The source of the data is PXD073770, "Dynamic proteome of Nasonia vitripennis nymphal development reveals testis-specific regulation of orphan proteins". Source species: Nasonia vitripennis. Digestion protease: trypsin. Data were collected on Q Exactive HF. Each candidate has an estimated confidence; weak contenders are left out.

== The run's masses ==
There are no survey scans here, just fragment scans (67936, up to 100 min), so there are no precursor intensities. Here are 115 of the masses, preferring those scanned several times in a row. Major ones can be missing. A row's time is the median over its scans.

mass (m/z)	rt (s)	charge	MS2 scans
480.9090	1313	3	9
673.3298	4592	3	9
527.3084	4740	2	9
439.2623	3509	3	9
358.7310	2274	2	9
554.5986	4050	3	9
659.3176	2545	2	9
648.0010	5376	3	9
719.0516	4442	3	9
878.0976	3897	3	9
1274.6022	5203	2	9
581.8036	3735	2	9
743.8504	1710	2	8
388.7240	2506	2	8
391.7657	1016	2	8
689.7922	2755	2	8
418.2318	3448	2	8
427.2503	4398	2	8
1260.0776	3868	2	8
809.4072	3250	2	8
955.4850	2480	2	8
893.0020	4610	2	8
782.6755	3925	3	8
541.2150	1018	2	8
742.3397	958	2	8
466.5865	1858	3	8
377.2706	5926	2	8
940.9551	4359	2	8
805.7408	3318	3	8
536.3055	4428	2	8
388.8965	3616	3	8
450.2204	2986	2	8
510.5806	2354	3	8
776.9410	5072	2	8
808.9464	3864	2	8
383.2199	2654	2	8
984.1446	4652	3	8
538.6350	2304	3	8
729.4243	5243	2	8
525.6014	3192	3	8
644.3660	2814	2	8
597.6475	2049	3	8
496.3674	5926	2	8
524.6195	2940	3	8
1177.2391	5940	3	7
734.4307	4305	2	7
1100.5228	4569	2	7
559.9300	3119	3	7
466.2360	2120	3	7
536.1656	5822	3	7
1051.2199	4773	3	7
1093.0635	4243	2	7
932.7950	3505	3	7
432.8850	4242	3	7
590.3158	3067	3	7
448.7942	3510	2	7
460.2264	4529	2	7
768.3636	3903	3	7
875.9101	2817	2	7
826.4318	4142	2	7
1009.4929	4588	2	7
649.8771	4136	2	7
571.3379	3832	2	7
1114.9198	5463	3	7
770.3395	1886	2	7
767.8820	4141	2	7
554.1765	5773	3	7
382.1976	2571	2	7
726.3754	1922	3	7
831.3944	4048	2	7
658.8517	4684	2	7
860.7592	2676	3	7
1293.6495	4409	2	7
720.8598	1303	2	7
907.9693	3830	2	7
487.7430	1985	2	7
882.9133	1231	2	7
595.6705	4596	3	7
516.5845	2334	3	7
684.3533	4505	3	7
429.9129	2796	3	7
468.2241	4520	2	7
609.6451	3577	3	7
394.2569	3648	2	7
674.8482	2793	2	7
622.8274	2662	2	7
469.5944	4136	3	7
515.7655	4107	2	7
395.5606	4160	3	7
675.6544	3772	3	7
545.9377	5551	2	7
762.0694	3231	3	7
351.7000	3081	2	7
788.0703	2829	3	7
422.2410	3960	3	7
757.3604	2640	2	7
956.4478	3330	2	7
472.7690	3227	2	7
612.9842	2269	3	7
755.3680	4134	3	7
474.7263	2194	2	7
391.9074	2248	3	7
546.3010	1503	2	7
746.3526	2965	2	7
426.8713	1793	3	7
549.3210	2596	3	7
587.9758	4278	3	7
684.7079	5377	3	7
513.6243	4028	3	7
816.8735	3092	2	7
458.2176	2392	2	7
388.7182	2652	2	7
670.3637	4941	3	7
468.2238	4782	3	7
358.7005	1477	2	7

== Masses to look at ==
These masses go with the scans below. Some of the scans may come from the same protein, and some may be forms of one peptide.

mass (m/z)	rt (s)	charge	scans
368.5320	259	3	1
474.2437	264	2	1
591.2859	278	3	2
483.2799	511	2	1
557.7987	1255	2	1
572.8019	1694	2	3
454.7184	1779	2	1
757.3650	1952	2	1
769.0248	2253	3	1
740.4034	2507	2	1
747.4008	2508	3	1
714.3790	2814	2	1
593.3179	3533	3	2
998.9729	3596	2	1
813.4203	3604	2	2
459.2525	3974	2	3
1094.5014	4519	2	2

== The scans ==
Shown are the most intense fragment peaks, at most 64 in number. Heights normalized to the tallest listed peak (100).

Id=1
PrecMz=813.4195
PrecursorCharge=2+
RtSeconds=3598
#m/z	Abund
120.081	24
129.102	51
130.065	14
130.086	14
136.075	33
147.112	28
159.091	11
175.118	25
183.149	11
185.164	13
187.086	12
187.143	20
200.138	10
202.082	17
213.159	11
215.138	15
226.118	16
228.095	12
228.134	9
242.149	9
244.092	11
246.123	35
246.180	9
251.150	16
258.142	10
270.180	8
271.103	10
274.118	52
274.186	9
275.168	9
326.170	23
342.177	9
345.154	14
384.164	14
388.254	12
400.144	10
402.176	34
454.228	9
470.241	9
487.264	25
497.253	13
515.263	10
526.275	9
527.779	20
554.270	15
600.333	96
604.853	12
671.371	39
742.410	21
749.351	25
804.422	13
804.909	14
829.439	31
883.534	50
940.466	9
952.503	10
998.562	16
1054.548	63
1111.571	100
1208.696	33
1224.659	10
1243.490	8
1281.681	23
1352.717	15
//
Best match: SWAGLGPQSAAPDLQK, very high
Assignments:
129.102  y1-H2O
130.086  y1-NH3
147.112  y1
159.091  imm W
226.118  internal PQ
228.134  internal GLG
242.149  internal LQ
246.123  a2
258.142  y2-NH3
274.118  b2
275.168  y2
326.170  internal PDL
345.154  b3
384.164  b4-H2O
388.254  y3
402.176  b4
454.228  internal PDLQ
487.264  a5
497.253  b5-H2O
515.263  b5
527.779  y10(2+)
554.270  b6-H2O
600.333  y5
671.371  y6
742.410  y7
804.909  parent-NH3(2+)
829.439  y8
940.466  y9-NH3
1054.548  y10
1111.571  y11
1224.659  y12
1281.681  y13
1352.717  y14

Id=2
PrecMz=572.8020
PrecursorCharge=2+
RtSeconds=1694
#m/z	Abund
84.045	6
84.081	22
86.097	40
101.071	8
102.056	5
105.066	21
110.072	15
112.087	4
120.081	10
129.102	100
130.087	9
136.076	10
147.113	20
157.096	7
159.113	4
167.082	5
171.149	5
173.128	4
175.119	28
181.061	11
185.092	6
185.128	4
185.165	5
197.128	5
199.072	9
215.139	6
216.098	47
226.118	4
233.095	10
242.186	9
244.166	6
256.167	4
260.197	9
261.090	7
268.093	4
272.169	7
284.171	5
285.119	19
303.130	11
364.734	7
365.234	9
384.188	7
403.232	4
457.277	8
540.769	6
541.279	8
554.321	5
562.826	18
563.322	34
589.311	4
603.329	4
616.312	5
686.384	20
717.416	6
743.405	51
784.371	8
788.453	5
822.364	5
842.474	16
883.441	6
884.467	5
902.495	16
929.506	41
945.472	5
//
Best match: SQSVGPSVVER, very high
Assignments:
84.045  imm E-H2O
101.071  imm Q
102.056  imm E
112.087  imm R-NH3
175.119  y1
199.072  b2-NH3
216.098  b2
285.119  b3-H2O
303.130  b3
384.188  b4-H2O
403.232  y3
686.384  y6
743.405  y7
842.474  y8
929.506  y9

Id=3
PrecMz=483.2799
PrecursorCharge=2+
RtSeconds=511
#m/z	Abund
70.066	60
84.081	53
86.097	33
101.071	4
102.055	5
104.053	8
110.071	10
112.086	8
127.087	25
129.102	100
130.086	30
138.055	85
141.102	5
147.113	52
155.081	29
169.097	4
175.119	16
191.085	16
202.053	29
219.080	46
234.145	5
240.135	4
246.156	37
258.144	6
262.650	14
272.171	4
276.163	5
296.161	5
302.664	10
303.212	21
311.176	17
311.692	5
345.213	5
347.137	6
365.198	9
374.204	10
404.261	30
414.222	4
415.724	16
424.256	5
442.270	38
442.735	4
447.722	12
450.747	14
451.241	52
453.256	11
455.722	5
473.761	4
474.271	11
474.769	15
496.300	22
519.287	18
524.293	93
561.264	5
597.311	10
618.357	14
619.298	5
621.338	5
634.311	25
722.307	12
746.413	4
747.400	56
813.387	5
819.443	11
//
Best match: RAPQAPPTK, high
Assignments:
70.066  imm P
84.081  imm K-NH3
101.071  imm Q
112.086  imm R-NH3
129.102  y1-H2O
130.086  y1-NH3
147.113  y1
262.650  b5(2+)
296.161  internal PPT
302.664  b6-NH3(2+)
311.176  b6(2+)
345.213  y3
424.256  y4-H2O
442.270  y4
453.256  b4
474.271  parent-H2O(2+)
474.769  parent-NH3(2+)
496.300  a5
524.293  b5
621.338  b6
819.443  b8
Likely also present: AM(+15.99)LDDTRK (2+), giving b2 219.080, y2 303.212, y3 404.261, y4 519.287, y5 634.311, y6 747.400

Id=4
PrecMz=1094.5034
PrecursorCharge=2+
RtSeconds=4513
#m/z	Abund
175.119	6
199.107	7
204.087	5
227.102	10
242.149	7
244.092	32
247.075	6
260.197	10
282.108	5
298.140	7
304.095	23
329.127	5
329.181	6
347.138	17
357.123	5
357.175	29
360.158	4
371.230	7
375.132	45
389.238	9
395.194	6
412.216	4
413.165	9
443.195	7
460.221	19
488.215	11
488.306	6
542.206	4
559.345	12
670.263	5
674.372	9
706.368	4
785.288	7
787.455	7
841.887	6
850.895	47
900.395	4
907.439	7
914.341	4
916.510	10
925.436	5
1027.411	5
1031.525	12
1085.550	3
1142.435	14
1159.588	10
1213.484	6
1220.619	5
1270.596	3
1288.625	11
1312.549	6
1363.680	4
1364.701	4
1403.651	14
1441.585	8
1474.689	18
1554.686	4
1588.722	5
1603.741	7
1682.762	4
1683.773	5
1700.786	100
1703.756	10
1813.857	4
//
Best match: MDGALPEADEQDELDAVELK, very high
Assignments:
199.107  internal PE-CO
227.102  internal PE
242.149  internal GAL
244.092  internal QD
247.075  b2
260.197  y2
298.140  internal PEA
304.095  b3
347.138  a4
357.123  b4-H2O
357.175  internal DGAL
371.230  y3-H2O
375.132  b4
389.238  y3
413.165  internal PEAD
460.221  a5
488.215  b5
488.306  y4
542.206  internal PEADE
559.345  y5
670.263  internal PEADEQ
674.372  y6
787.455  y7
841.887  y15-H2O(2+)
850.895  y15(2+)
907.439  y16(2+)
1031.525  y9
1159.588  y10
1288.625  y11
1403.651  y12
1474.689  y13
1603.741  y14
1682.762  y15-H2O
1683.773  y15-NH3
1700.786  y15
1813.857  y16

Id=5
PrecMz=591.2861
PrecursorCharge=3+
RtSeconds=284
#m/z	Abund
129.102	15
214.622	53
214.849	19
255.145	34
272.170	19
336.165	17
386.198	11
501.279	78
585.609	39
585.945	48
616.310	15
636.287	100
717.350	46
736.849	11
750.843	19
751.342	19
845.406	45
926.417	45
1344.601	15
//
Best match: RRDENQQQTDTQPR, very high
Assignments:
214.622  b3(2+)
255.145  y2-NH3
272.170  y2
336.165  b5(2+)
501.279  y4
585.609  parent-NH3(3+)
585.945  parent-NH3(3+) iso1
616.310  y5
636.287  b10(2+)
717.350  y6
750.843  b12(2+)
751.342  b12(2+) iso1
845.406  y7
1344.601  y11

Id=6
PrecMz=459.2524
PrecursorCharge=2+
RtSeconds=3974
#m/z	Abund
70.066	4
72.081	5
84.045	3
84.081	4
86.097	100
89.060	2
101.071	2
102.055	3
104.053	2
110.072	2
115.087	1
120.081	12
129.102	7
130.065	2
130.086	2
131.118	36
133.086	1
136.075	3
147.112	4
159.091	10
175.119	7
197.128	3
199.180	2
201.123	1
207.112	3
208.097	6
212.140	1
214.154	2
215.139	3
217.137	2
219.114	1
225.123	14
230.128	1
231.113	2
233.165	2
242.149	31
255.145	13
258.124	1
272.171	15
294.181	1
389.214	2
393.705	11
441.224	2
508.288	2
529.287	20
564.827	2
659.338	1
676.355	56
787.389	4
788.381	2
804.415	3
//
Best match: LQFAWPR, very high
Assignments:
70.066  imm P
84.045  imm Q-NH3
86.097  imm L/I
101.071  imm Q
120.081  imm F
159.091  imm W
175.119  y1
214.154  a2
219.114  internal FA
225.123  b2-NH3
230.128  internal AW-CO
242.149  b2
255.145  y2-NH3
258.124  internal AW
272.171  y2
389.214  b3
441.224  y3-NH3
529.287  y4
676.355  y5
787.389  y6-NH3
804.415  y6

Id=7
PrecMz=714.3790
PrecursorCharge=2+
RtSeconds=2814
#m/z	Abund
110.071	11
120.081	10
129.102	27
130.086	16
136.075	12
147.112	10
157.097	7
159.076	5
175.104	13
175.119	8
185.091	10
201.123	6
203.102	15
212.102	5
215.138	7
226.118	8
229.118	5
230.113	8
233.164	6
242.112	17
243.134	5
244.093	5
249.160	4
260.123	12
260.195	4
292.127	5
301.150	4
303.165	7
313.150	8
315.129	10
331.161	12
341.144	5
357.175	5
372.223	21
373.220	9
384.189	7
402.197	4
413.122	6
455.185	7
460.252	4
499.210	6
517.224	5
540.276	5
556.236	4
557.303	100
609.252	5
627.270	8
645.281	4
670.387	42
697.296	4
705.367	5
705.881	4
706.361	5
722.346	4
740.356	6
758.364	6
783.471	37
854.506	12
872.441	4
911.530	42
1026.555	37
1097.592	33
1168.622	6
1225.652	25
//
Best match: TTGAADGALLPSPTR, very high
Assignments:
159.076  internal TG
175.119  y1
185.091  b2-H2O
203.102  b2
212.102  internal TGA-H2O
230.113  internal TGA
242.112  b3-H2O
244.093  internal ADG
260.123  b3
301.150  internal TGAA
303.165  a4
313.150  b4-H2O
315.129  internal GAAD
331.161  b4
357.175  internal DGAL
373.220  y3
384.189  b5-H2O
402.197  b5
460.252  y4
499.210  b6-H2O
517.224  b6
540.276  y5-NH3
556.236  b7-H2O
557.303  y5
627.270  b8-H2O
645.281  b8
670.387  y6
705.367  parent-H2O(2+)
740.356  b9-H2O
758.364  b9
783.471  y7
854.506  y8
911.530  y9
1026.555  y10
1097.592  y11
1168.622  y12
1225.652  y13

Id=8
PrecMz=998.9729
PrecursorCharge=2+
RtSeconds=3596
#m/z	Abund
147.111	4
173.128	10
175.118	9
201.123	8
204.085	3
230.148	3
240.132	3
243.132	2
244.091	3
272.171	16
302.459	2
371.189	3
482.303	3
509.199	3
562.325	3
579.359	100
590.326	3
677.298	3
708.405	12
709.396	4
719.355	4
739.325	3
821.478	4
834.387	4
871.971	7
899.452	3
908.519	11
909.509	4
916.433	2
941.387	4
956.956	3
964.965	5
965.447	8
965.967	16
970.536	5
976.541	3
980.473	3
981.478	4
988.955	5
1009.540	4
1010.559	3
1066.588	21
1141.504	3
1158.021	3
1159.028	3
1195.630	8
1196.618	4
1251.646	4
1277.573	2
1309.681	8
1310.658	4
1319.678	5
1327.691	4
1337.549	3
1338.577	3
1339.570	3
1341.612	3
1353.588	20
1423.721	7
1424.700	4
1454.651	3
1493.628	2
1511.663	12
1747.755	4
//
Best match: SIEDENNEGTSLEPPLPR, very high
Assignments:
173.128  a2
175.118  y1
201.123  b2
243.132  internal IE
244.091  internal EN
272.171  y2
482.303  y4
562.325  y5-NH3
579.359  y5
708.405  y6
821.478  y7
834.387  y15(2+)
908.519  y8
1066.588  y10
1195.630  y11
1309.681  y12
1423.721  y13

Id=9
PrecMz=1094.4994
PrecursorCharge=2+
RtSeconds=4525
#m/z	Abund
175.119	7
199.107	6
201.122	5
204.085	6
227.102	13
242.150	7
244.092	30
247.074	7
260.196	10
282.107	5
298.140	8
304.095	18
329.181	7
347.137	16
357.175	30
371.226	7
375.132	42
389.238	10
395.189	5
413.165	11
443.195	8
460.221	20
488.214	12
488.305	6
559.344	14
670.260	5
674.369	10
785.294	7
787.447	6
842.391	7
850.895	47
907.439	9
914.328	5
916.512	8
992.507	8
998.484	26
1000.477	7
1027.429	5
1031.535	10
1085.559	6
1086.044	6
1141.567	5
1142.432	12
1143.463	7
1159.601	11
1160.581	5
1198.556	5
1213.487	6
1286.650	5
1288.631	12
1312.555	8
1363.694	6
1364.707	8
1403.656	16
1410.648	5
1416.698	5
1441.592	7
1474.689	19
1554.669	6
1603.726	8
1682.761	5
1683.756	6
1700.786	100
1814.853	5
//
The same precursor as scan 4 and at about the same time. Shared peaks include scan 4's y9, y11, y12, y13, y14, y15, y15(2+) and y16(2+).
Best match: MDGALPEADEQDELDAVELK, very high
Assignments:
199.107  internal PE-CO
227.102  internal PE
242.150  internal GAL
244.092  internal QD
247.074  b2
260.196  y2
298.140  internal PEA
304.095  b3
347.137  a4
357.175  internal DGAL
371.226  y3-H2O
375.132  b4
389.238  y3
413.165  internal PEAD
460.221  a5
488.214  b5
488.305  y4
559.344  y5
674.369  y6
787.447  y7
842.391  y15-NH3(2+)
850.895  y15(2+)
907.439  y16(2+)
1031.535  y9
1141.567  y10-H2O
1288.631  y11
1403.656  y12
1474.689  y13
1603.726  y14
1682.761  y15-H2O
1683.756  y15-NH3
1700.786  y15

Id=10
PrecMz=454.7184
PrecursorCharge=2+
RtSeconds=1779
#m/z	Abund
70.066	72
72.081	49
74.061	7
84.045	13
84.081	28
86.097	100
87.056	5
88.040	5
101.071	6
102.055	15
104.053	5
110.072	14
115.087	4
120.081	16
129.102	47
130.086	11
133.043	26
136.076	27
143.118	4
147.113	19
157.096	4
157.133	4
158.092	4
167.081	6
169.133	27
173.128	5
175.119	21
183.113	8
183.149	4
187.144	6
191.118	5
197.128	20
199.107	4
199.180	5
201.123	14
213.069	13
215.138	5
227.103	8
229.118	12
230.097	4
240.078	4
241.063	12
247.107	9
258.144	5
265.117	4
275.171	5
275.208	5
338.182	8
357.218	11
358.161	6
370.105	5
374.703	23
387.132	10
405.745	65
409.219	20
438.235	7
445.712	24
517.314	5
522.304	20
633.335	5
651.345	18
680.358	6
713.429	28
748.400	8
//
Best match: C(+57.02)PELAYR, very high
Assignments:
70.066  imm P
84.045  imm E-H2O
86.097  imm L/I
102.055  imm E
133.043  a1
136.076  imm Y
158.092  y1-NH3
175.119  y1
199.107  internal PE-CO
227.103  internal PE
230.097  a2
240.078  b2-H2O
338.182  y2
374.703  y6(2+)
387.132  b3
409.219  y3
445.712  parent-H2O(2+)
522.304  y4
633.335  y5-H2O
651.345  y5
748.400  y6

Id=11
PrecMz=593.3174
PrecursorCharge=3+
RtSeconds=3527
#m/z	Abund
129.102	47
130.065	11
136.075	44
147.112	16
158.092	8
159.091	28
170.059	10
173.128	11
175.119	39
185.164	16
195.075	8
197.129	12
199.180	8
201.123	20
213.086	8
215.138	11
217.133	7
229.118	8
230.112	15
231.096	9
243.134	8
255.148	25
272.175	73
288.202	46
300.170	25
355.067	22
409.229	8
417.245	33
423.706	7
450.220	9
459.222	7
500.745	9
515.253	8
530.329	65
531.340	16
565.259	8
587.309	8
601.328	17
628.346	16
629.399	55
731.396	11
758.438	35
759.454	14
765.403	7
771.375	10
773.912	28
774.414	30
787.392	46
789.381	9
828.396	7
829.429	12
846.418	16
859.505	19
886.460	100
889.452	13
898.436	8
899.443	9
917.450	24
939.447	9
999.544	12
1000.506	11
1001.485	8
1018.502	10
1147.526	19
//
Best match: TQERPFSATEVIELR via the M+2 peak, very high
Assignments:
158.092  y1-NH3
175.119  y1
201.123  internal EV-CO
213.086  b2-NH3
215.138  internal IE-CO
229.118  internal EV
230.112  b2
231.096  internal TE
243.134  internal IE
288.202  y2
417.245  y3
423.706  b7(2+)
450.220  b8-H2O(2+)
459.222  b8(2+)
500.745  b9-H2O(2+)
515.253  b4
530.329  y4
565.259  b10-H2O(2+)
629.399  y5
758.438  y6
765.403  y13-NH3(2+)
773.912  y13(2+)
774.414  y13(2+) iso1
828.396  b7-H2O
829.429  y14-NH3(2+)
846.418  b7
859.505  y7
889.452  a8
899.443  b8-H2O
917.450  b8
999.544  y9-H2O
1001.485  b9-NH3
1018.502  b9
1147.526  b10

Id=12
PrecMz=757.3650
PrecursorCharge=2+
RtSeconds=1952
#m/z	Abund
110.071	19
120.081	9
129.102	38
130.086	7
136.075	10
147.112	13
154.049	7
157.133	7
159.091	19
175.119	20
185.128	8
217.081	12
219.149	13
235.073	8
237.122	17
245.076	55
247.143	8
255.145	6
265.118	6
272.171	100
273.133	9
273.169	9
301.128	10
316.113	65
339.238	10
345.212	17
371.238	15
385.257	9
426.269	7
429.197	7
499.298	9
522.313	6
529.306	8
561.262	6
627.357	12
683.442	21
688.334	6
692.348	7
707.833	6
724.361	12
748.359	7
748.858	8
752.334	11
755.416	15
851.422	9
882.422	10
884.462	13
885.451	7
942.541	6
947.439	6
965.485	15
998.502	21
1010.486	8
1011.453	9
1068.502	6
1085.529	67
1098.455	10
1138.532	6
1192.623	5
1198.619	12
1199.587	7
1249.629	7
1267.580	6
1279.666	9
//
Best match: DEALSNEQQQVPR, very high
Assignments:
157.133  internal AL-CO
175.119  y1
185.128  internal AL
217.081  a2
245.076  b2
255.145  y2-NH3
272.171  y2
316.113  b3
371.238  y3
429.197  b4
499.298  y4
627.357  y5
748.359  parent-H2O(2+)
748.858  parent-NH3(2+)
755.416  y6
884.462  y7
998.502  y8
1068.502  y9-NH3
1085.529  y9
1198.619  y10
Likely also present: VFEQQC(+57.02)AEHLPR (2+), giving b2 247.143, y3 385.257, y4 522.313, y7 882.422, y8 1010.486, y10 1267.580

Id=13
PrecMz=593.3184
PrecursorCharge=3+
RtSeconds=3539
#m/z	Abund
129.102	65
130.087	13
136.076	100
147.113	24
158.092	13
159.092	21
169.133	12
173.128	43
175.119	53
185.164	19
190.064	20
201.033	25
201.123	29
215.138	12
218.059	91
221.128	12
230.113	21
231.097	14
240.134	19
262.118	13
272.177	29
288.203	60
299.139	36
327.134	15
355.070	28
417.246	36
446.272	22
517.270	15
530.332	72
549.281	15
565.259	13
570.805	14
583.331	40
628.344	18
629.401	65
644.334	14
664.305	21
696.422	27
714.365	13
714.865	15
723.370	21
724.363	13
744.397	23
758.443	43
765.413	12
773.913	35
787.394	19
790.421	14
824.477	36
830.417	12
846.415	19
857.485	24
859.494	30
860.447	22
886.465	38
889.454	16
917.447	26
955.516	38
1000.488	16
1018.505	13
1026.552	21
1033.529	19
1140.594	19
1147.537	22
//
Best match: TQERPFSATEVIELR via the M+2 peak, very high
Assignments:
158.092  y1-NH3
175.119  y1
230.113  b2
288.203  y2
417.246  y3
530.332  y4
565.259  b10-H2O(2+)
629.401  y5
758.443  y6
765.413  y13-NH3(2+)
773.913  y13(2+)
846.415  b7
859.494  y7
889.454  a8
917.447  b8
1000.488  b9-H2O
1018.505  b9
1147.537  b10

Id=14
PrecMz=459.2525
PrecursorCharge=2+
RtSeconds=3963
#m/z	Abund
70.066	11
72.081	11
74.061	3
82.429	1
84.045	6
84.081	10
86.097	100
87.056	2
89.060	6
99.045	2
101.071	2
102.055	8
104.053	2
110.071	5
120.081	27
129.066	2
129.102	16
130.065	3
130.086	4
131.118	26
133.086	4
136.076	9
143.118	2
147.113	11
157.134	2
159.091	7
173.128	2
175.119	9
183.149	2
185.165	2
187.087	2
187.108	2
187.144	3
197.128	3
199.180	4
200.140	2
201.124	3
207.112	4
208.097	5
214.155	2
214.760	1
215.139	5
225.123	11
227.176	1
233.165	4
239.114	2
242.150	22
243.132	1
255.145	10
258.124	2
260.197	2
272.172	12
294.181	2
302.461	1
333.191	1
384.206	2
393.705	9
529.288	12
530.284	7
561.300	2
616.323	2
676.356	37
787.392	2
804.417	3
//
Same precursor as scan 6 and at about the same time. The peaks in common include scan 6's b2, y1, y2, y4, y5 and y6.
Best match: LQFAWPR, very high
Assignments:
70.066  imm P
84.045  imm Q-NH3
86.097  imm L/I
101.071  imm Q
120.081  imm F
159.091  imm W
175.119  y1
214.155  a2
225.123  b2-NH3
242.150  b2
255.145  y2-NH3
258.124  internal AW
272.172  y2
529.288  y4
676.356  y5
787.392  y6-NH3
804.417  y6

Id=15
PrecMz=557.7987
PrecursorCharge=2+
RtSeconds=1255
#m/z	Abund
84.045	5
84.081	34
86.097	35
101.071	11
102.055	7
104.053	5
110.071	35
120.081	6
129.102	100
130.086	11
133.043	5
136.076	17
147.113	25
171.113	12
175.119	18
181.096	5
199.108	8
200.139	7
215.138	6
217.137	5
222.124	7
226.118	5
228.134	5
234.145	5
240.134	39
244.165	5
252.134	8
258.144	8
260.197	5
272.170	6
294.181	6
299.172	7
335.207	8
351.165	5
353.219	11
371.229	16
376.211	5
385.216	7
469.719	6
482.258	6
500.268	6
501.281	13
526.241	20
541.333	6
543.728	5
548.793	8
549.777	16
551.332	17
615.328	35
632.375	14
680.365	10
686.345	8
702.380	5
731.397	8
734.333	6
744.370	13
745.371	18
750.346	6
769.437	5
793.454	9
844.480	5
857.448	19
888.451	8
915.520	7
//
Best match: EKLEPVM(+15.99)PR, very high
Assignments:
84.045  imm E-H2O
84.081  imm K-NH3
86.097  imm L/I
102.055  a1
104.053  imm M
175.119  y1
240.134  b2-H2O
258.144  b2
272.170  y2
299.172  b5(2+)
353.219  b3-H2O
371.229  b3
482.258  b4-H2O
500.268  b4
548.793  parent-H2O(2+)
551.332  y5-CH4SO
615.328  y5
744.370  y6
793.454  y7-CH4SO
857.448  y7

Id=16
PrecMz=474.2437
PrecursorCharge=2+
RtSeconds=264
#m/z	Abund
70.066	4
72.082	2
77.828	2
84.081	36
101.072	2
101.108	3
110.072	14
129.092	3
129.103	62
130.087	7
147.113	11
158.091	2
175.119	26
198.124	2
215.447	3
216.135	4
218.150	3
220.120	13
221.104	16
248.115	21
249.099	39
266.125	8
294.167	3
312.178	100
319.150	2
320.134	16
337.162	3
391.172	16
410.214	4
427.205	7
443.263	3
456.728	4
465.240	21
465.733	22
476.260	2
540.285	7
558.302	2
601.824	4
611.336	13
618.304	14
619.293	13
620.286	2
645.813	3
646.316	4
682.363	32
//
Best match: QHAAIDHR, very high
Assignments:
101.072  a1
110.072  imm H
158.091  y1-NH3
175.119  y1
248.115  b2-H2O
249.099  b2-NH3
266.125  b2
294.167  y2-H2O
312.178  y2
319.150  b3-H2O
320.134  b3-NH3
337.162  b3
391.172  b4-NH3
410.214  y7(2+)
427.205  y3
465.240  parent-H2O(2+)
465.733  parent-NH3(2+)
540.285  y4
618.304  b6-H2O
682.363  y6

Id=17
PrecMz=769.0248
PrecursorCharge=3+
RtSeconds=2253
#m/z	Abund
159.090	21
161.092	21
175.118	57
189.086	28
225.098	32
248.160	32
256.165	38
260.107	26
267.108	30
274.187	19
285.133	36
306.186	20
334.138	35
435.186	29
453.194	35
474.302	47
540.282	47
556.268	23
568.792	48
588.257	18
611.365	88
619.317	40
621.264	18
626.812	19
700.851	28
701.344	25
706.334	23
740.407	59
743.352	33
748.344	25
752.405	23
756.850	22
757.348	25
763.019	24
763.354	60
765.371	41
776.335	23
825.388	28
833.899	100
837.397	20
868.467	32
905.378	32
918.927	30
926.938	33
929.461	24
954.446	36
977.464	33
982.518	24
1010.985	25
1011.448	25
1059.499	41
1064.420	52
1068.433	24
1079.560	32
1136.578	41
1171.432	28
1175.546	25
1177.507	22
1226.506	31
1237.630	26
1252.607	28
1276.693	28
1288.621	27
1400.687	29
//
Best match: STYTWHEYTGPNQEHTVVR, very high
Assignments:
159.090  imm W
161.092  a2
175.118  y1
189.086  b2
267.108  internal HE
274.187  y2
306.186  y5(2+)
334.138  b3-H2O
435.186  b4-H2O
453.194  b4
474.302  y4
540.282  y9(2+)
568.792  y10(2+)
588.257  internal YTWH
611.365  y5
619.317  y11(2+)
621.264  b5-H2O
700.851  y12(2+)
706.334  y17(3+)
740.407  y6
748.344  a6
756.850  y13-NH3(2+)
757.348  y13-NH3(2+) iso1
763.019  parent-H2O(3+)
763.354  parent-NH3(3+)
765.371  y13(2+)
776.335  b6
825.388  y14-NH3(2+)
833.899  y14(2+)
868.467  y7
905.378  b7
926.938  y15(2+)
977.464  y16(2+)
982.518  y8
1068.433  b8
1079.560  y9
1136.578  y10
1226.506  b10
1237.630  y11
1400.687  y12

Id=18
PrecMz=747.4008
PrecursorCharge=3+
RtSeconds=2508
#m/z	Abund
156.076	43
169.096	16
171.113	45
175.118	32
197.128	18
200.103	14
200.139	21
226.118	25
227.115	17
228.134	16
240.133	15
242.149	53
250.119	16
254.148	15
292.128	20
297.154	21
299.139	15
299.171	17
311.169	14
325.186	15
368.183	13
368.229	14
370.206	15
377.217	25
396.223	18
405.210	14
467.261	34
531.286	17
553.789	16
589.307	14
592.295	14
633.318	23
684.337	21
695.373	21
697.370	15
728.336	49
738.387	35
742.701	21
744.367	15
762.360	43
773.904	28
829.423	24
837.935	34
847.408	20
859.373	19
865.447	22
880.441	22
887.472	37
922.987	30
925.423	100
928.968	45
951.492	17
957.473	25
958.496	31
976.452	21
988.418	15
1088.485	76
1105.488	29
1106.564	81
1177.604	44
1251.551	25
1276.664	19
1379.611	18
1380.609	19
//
Best match: VGPAAAVQAAQVAPAGRPSSVQAH, very high
Assignments:
156.076  y1
226.118  internal GPA
227.115  y2
240.133  internal PAA
242.149  internal AAV
254.148  b3
297.154  internal GPAA
299.171  internal AVQ
311.169  internal PAAA
325.186  b4
368.229  a5
370.206  internal AAVQ
396.223  b5
467.261  b6
553.789  y11(2+)
589.307  y12(2+)
695.373  y22(3+)
738.387  y15(2+)
773.904  y16(2+)
829.423  y17-NH3(2+)
837.935  y17(2+)
887.472  y18(2+)
922.987  y19(2+)
958.496  y20(2+)
1106.564  y11
1177.604  y12
1276.664  y13

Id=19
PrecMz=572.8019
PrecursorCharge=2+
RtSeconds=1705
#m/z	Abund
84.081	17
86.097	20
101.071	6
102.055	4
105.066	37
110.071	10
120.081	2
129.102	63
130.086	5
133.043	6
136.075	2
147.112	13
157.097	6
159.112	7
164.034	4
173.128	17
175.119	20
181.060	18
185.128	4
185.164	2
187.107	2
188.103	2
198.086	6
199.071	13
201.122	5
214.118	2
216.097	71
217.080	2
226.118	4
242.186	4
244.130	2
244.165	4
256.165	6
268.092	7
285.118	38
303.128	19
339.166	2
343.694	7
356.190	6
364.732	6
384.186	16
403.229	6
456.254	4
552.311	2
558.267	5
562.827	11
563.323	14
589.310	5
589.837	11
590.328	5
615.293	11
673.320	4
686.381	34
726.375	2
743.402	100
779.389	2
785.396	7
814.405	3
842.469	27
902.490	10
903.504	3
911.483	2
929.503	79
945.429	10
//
Same precursor as scan 2 and at about the same time. The peaks in common include that scan's b2, b3, y1, y3, y6, y7, y8 and y9.
Best match: SQSVGPSVVER, very high
Assignments:
101.071  imm Q
102.055  imm E
129.102  internal VG-CO
157.097  internal VG
159.112  internal SV-CO
175.119  y1
187.107  internal SV
188.103  a2
198.086  b2-H2O
199.071  b2-NH3
216.097  b2
226.118  internal SVG-H2O
244.130  internal SVG
285.118  b3-H2O
303.128  b3
343.694  y6(2+)
384.186  b4-H2O
403.229  y3
456.254  y9-H2O(2+)
686.381  y6
726.375  y7-NH3
743.402  y7
842.469  y8
911.483  y9-H2O
929.503  y9

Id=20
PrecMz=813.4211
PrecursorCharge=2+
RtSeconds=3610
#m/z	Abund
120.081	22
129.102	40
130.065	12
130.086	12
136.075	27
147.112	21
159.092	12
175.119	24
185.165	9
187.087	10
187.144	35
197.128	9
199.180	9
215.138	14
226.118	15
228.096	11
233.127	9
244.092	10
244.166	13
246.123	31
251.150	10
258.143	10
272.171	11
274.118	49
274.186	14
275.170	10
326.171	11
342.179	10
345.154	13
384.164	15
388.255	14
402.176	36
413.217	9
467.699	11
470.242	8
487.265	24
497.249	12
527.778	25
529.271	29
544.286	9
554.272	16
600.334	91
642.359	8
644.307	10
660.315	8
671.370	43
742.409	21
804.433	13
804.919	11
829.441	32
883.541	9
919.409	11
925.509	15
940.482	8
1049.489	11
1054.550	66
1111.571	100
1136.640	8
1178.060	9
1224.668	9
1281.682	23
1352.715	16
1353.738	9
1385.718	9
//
The same precursor as scan 1 and at about the same time. Recurring here: that scan's y6, y7, y8, y10, y10(2+), y11, y13 and y14.
Best match: SWAGLGPQSAAPDLQK, very high
Assignments:
129.102  y1-H2O
130.086  y1-NH3
147.112  y1
159.092  imm W
226.118  internal PQ
246.123  a2
258.143  y2-NH3
274.118  b2
275.170  y2
326.171  internal PDL
345.154  b3
384.164  b4-H2O
388.255  y3
402.176  b4
497.249  b5-H2O
527.778  y10(2+)
554.272  b6-H2O
600.334  y5
671.370  y6
742.409  y7
829.441  y8
1054.550  y10
1111.571  y11
1281.682  y13
1352.715  y14

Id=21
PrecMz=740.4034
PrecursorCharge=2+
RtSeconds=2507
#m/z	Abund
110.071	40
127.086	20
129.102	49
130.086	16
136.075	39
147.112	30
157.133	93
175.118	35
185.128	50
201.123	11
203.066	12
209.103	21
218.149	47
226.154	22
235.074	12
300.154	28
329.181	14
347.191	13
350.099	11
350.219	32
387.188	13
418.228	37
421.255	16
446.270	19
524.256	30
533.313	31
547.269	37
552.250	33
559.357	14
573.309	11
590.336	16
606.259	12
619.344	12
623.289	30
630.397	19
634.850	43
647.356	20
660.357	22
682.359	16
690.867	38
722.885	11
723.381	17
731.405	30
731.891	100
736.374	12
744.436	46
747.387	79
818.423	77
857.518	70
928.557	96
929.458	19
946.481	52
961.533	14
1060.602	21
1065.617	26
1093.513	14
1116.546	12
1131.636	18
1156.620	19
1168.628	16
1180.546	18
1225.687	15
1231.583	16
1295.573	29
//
Best match: VSNNHALNALSLAR, very high
Assignments:
110.071  imm H
175.118  y1
446.270  y4
524.256  a5
533.313  y10(2+)
552.250  b5
559.357  y5
590.336  y11(2+)
606.259  b6-NH3
623.289  b6
630.397  y6
647.356  y12(2+)
682.359  y13-NH3(2+)
690.867  y13(2+)
731.405  parent-H2O(2+)
731.891  parent-NH3(2+)
736.374  b7
744.436  y7
857.518  y8
928.557  y9
1065.617  y10
Likely also present: ALDSM(+15.99)QASLEAEAK (2+), giving y1 147.112, b2 185.128, y2 218.149, b3 300.154, y3 347.191, b4 387.188, y4 418.228, y5 547.269, y6 660.357, y7 747.387, y8 818.423, y9 946.481, y10 1093.513, y11 1180.546, y12 1295.573

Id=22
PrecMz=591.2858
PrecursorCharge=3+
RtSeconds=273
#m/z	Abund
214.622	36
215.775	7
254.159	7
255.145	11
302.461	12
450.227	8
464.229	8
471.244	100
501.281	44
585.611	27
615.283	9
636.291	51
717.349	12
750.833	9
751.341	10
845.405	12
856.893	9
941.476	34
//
Same precursor as scan 5 and at about the same time. Shared peaks include scan 5's b3(2+), b10(2+), b12(2+), y4, y6 and y7.
Best match: RRDENQQQTDTQPR, high
Assignments:
214.622  b3(2+)
254.159  y2-H2O
255.145  y2-NH3
464.229  b7(2+)
501.281  y4
585.611  parent-NH3(3+)
636.291  b10(2+)
717.349  y6
750.833  b12(2+)
751.341  b12(2+) iso1
845.405  y7

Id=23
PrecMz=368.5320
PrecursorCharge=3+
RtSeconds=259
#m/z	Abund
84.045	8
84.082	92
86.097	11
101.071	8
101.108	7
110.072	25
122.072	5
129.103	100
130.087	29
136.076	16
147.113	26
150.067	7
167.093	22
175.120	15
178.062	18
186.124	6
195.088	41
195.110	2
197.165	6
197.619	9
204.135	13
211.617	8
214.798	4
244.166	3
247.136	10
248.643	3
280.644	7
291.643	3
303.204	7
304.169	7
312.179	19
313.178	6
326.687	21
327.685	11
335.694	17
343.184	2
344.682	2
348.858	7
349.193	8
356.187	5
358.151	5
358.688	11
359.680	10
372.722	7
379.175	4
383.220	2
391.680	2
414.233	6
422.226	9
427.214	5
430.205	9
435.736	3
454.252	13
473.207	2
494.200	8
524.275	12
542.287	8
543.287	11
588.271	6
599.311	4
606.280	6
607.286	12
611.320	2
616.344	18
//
Compared with scan 16, this peptide measures about 156.10 Da heavier. The peaks in common include scan 16's y1 and y2. Shifted by that mass: that scan's b2 to 422.226 (b3 here).
Best match: RQHAAIDHR, high
Assignments:
84.045  imm Q-NH3
86.097  imm L/I
101.071  imm Q
110.072  imm H
175.120  y1
211.617  b3(2+)
247.136  b4(2+)
312.179  y2
422.226  b3

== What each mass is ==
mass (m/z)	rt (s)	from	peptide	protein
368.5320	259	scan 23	RQHAAIDHR	Nuclear protein MDM1 (A0A7M7ITN4)
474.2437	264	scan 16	QHAAIDHR	Nuclear protein MDM1 (A0A7M7ITN4)
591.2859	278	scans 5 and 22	RRDENQQQTDTQPR	Nuclear protein MDM1 (A0A7M7ITN4)
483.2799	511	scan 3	RAPQAPPTK	Nuclear protein MDM1 (A0A7M7ITN4)
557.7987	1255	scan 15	EKLEPVM(+15.99)PR	Nuclear protein MDM1 (A0A7M7ITN4)
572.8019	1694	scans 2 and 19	SQSVGPSVVER	Nuclear protein MDM1 (A0A7M7ITN4)
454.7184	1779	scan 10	C(+57.02)PELAYR	Nuclear protein MDM1 (A0A7M7ITN4)
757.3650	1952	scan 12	DEALSNEQQQVPR	Nuclear protein MDM1 (A0A7M7ITN4)
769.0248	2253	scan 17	STYTWHEYTGPNQEHTVVR	Nuclear protein MDM1 (A0A7M7ITN4)
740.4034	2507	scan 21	VSNNHALNALSLAR	Nuclear protein MDM1 (A0A7M7ITN4)
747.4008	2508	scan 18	VGPAAAVQAAQVAPAGRPSSVQAH	Nuclear protein MDM1 (A0A7M7ITN4)
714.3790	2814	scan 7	TTGAADGALLPSPTR	Nuclear protein MDM1 (A0A7M7ITN4)
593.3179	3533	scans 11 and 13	TQERPFSATEVIELR via the M+2 peak	Nuclear protein MDM1 (A0A7M7ITN4)
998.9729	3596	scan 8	SIEDENNEGTSLEPPLPR	Nuclear protein MDM1 (A0A7M7ITN4)
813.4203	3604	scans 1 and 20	SWAGLGPQSAAPDLQK	Nuclear protein MDM1 (A0A7M7ITN4)
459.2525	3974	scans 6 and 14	LQFAWPR	Nuclear protein MDM1 (A0A7M7ITN4)
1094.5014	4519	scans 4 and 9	MDGALPEADEQDELDAVELK	Nuclear protein MDM1 (A0A7M7ITN4)

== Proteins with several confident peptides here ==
- Scans 1, 2, 3, 4, 5, 6, 7, 8, 9, 10, 11, 12, 13, 14, 15, 16, 17, 18, 19, 20, 21, 22 and 23: 17 peptides of Nuclear protein MDM1 (A0A7M7ITN4). These scans cover residues 101-128, 140-157, 161-167, 236-242, 259-271, 296-304, 319-338, 366-380, 411-424, 439-462, 501-538, 552-562 and 841-856 of its 987 residues.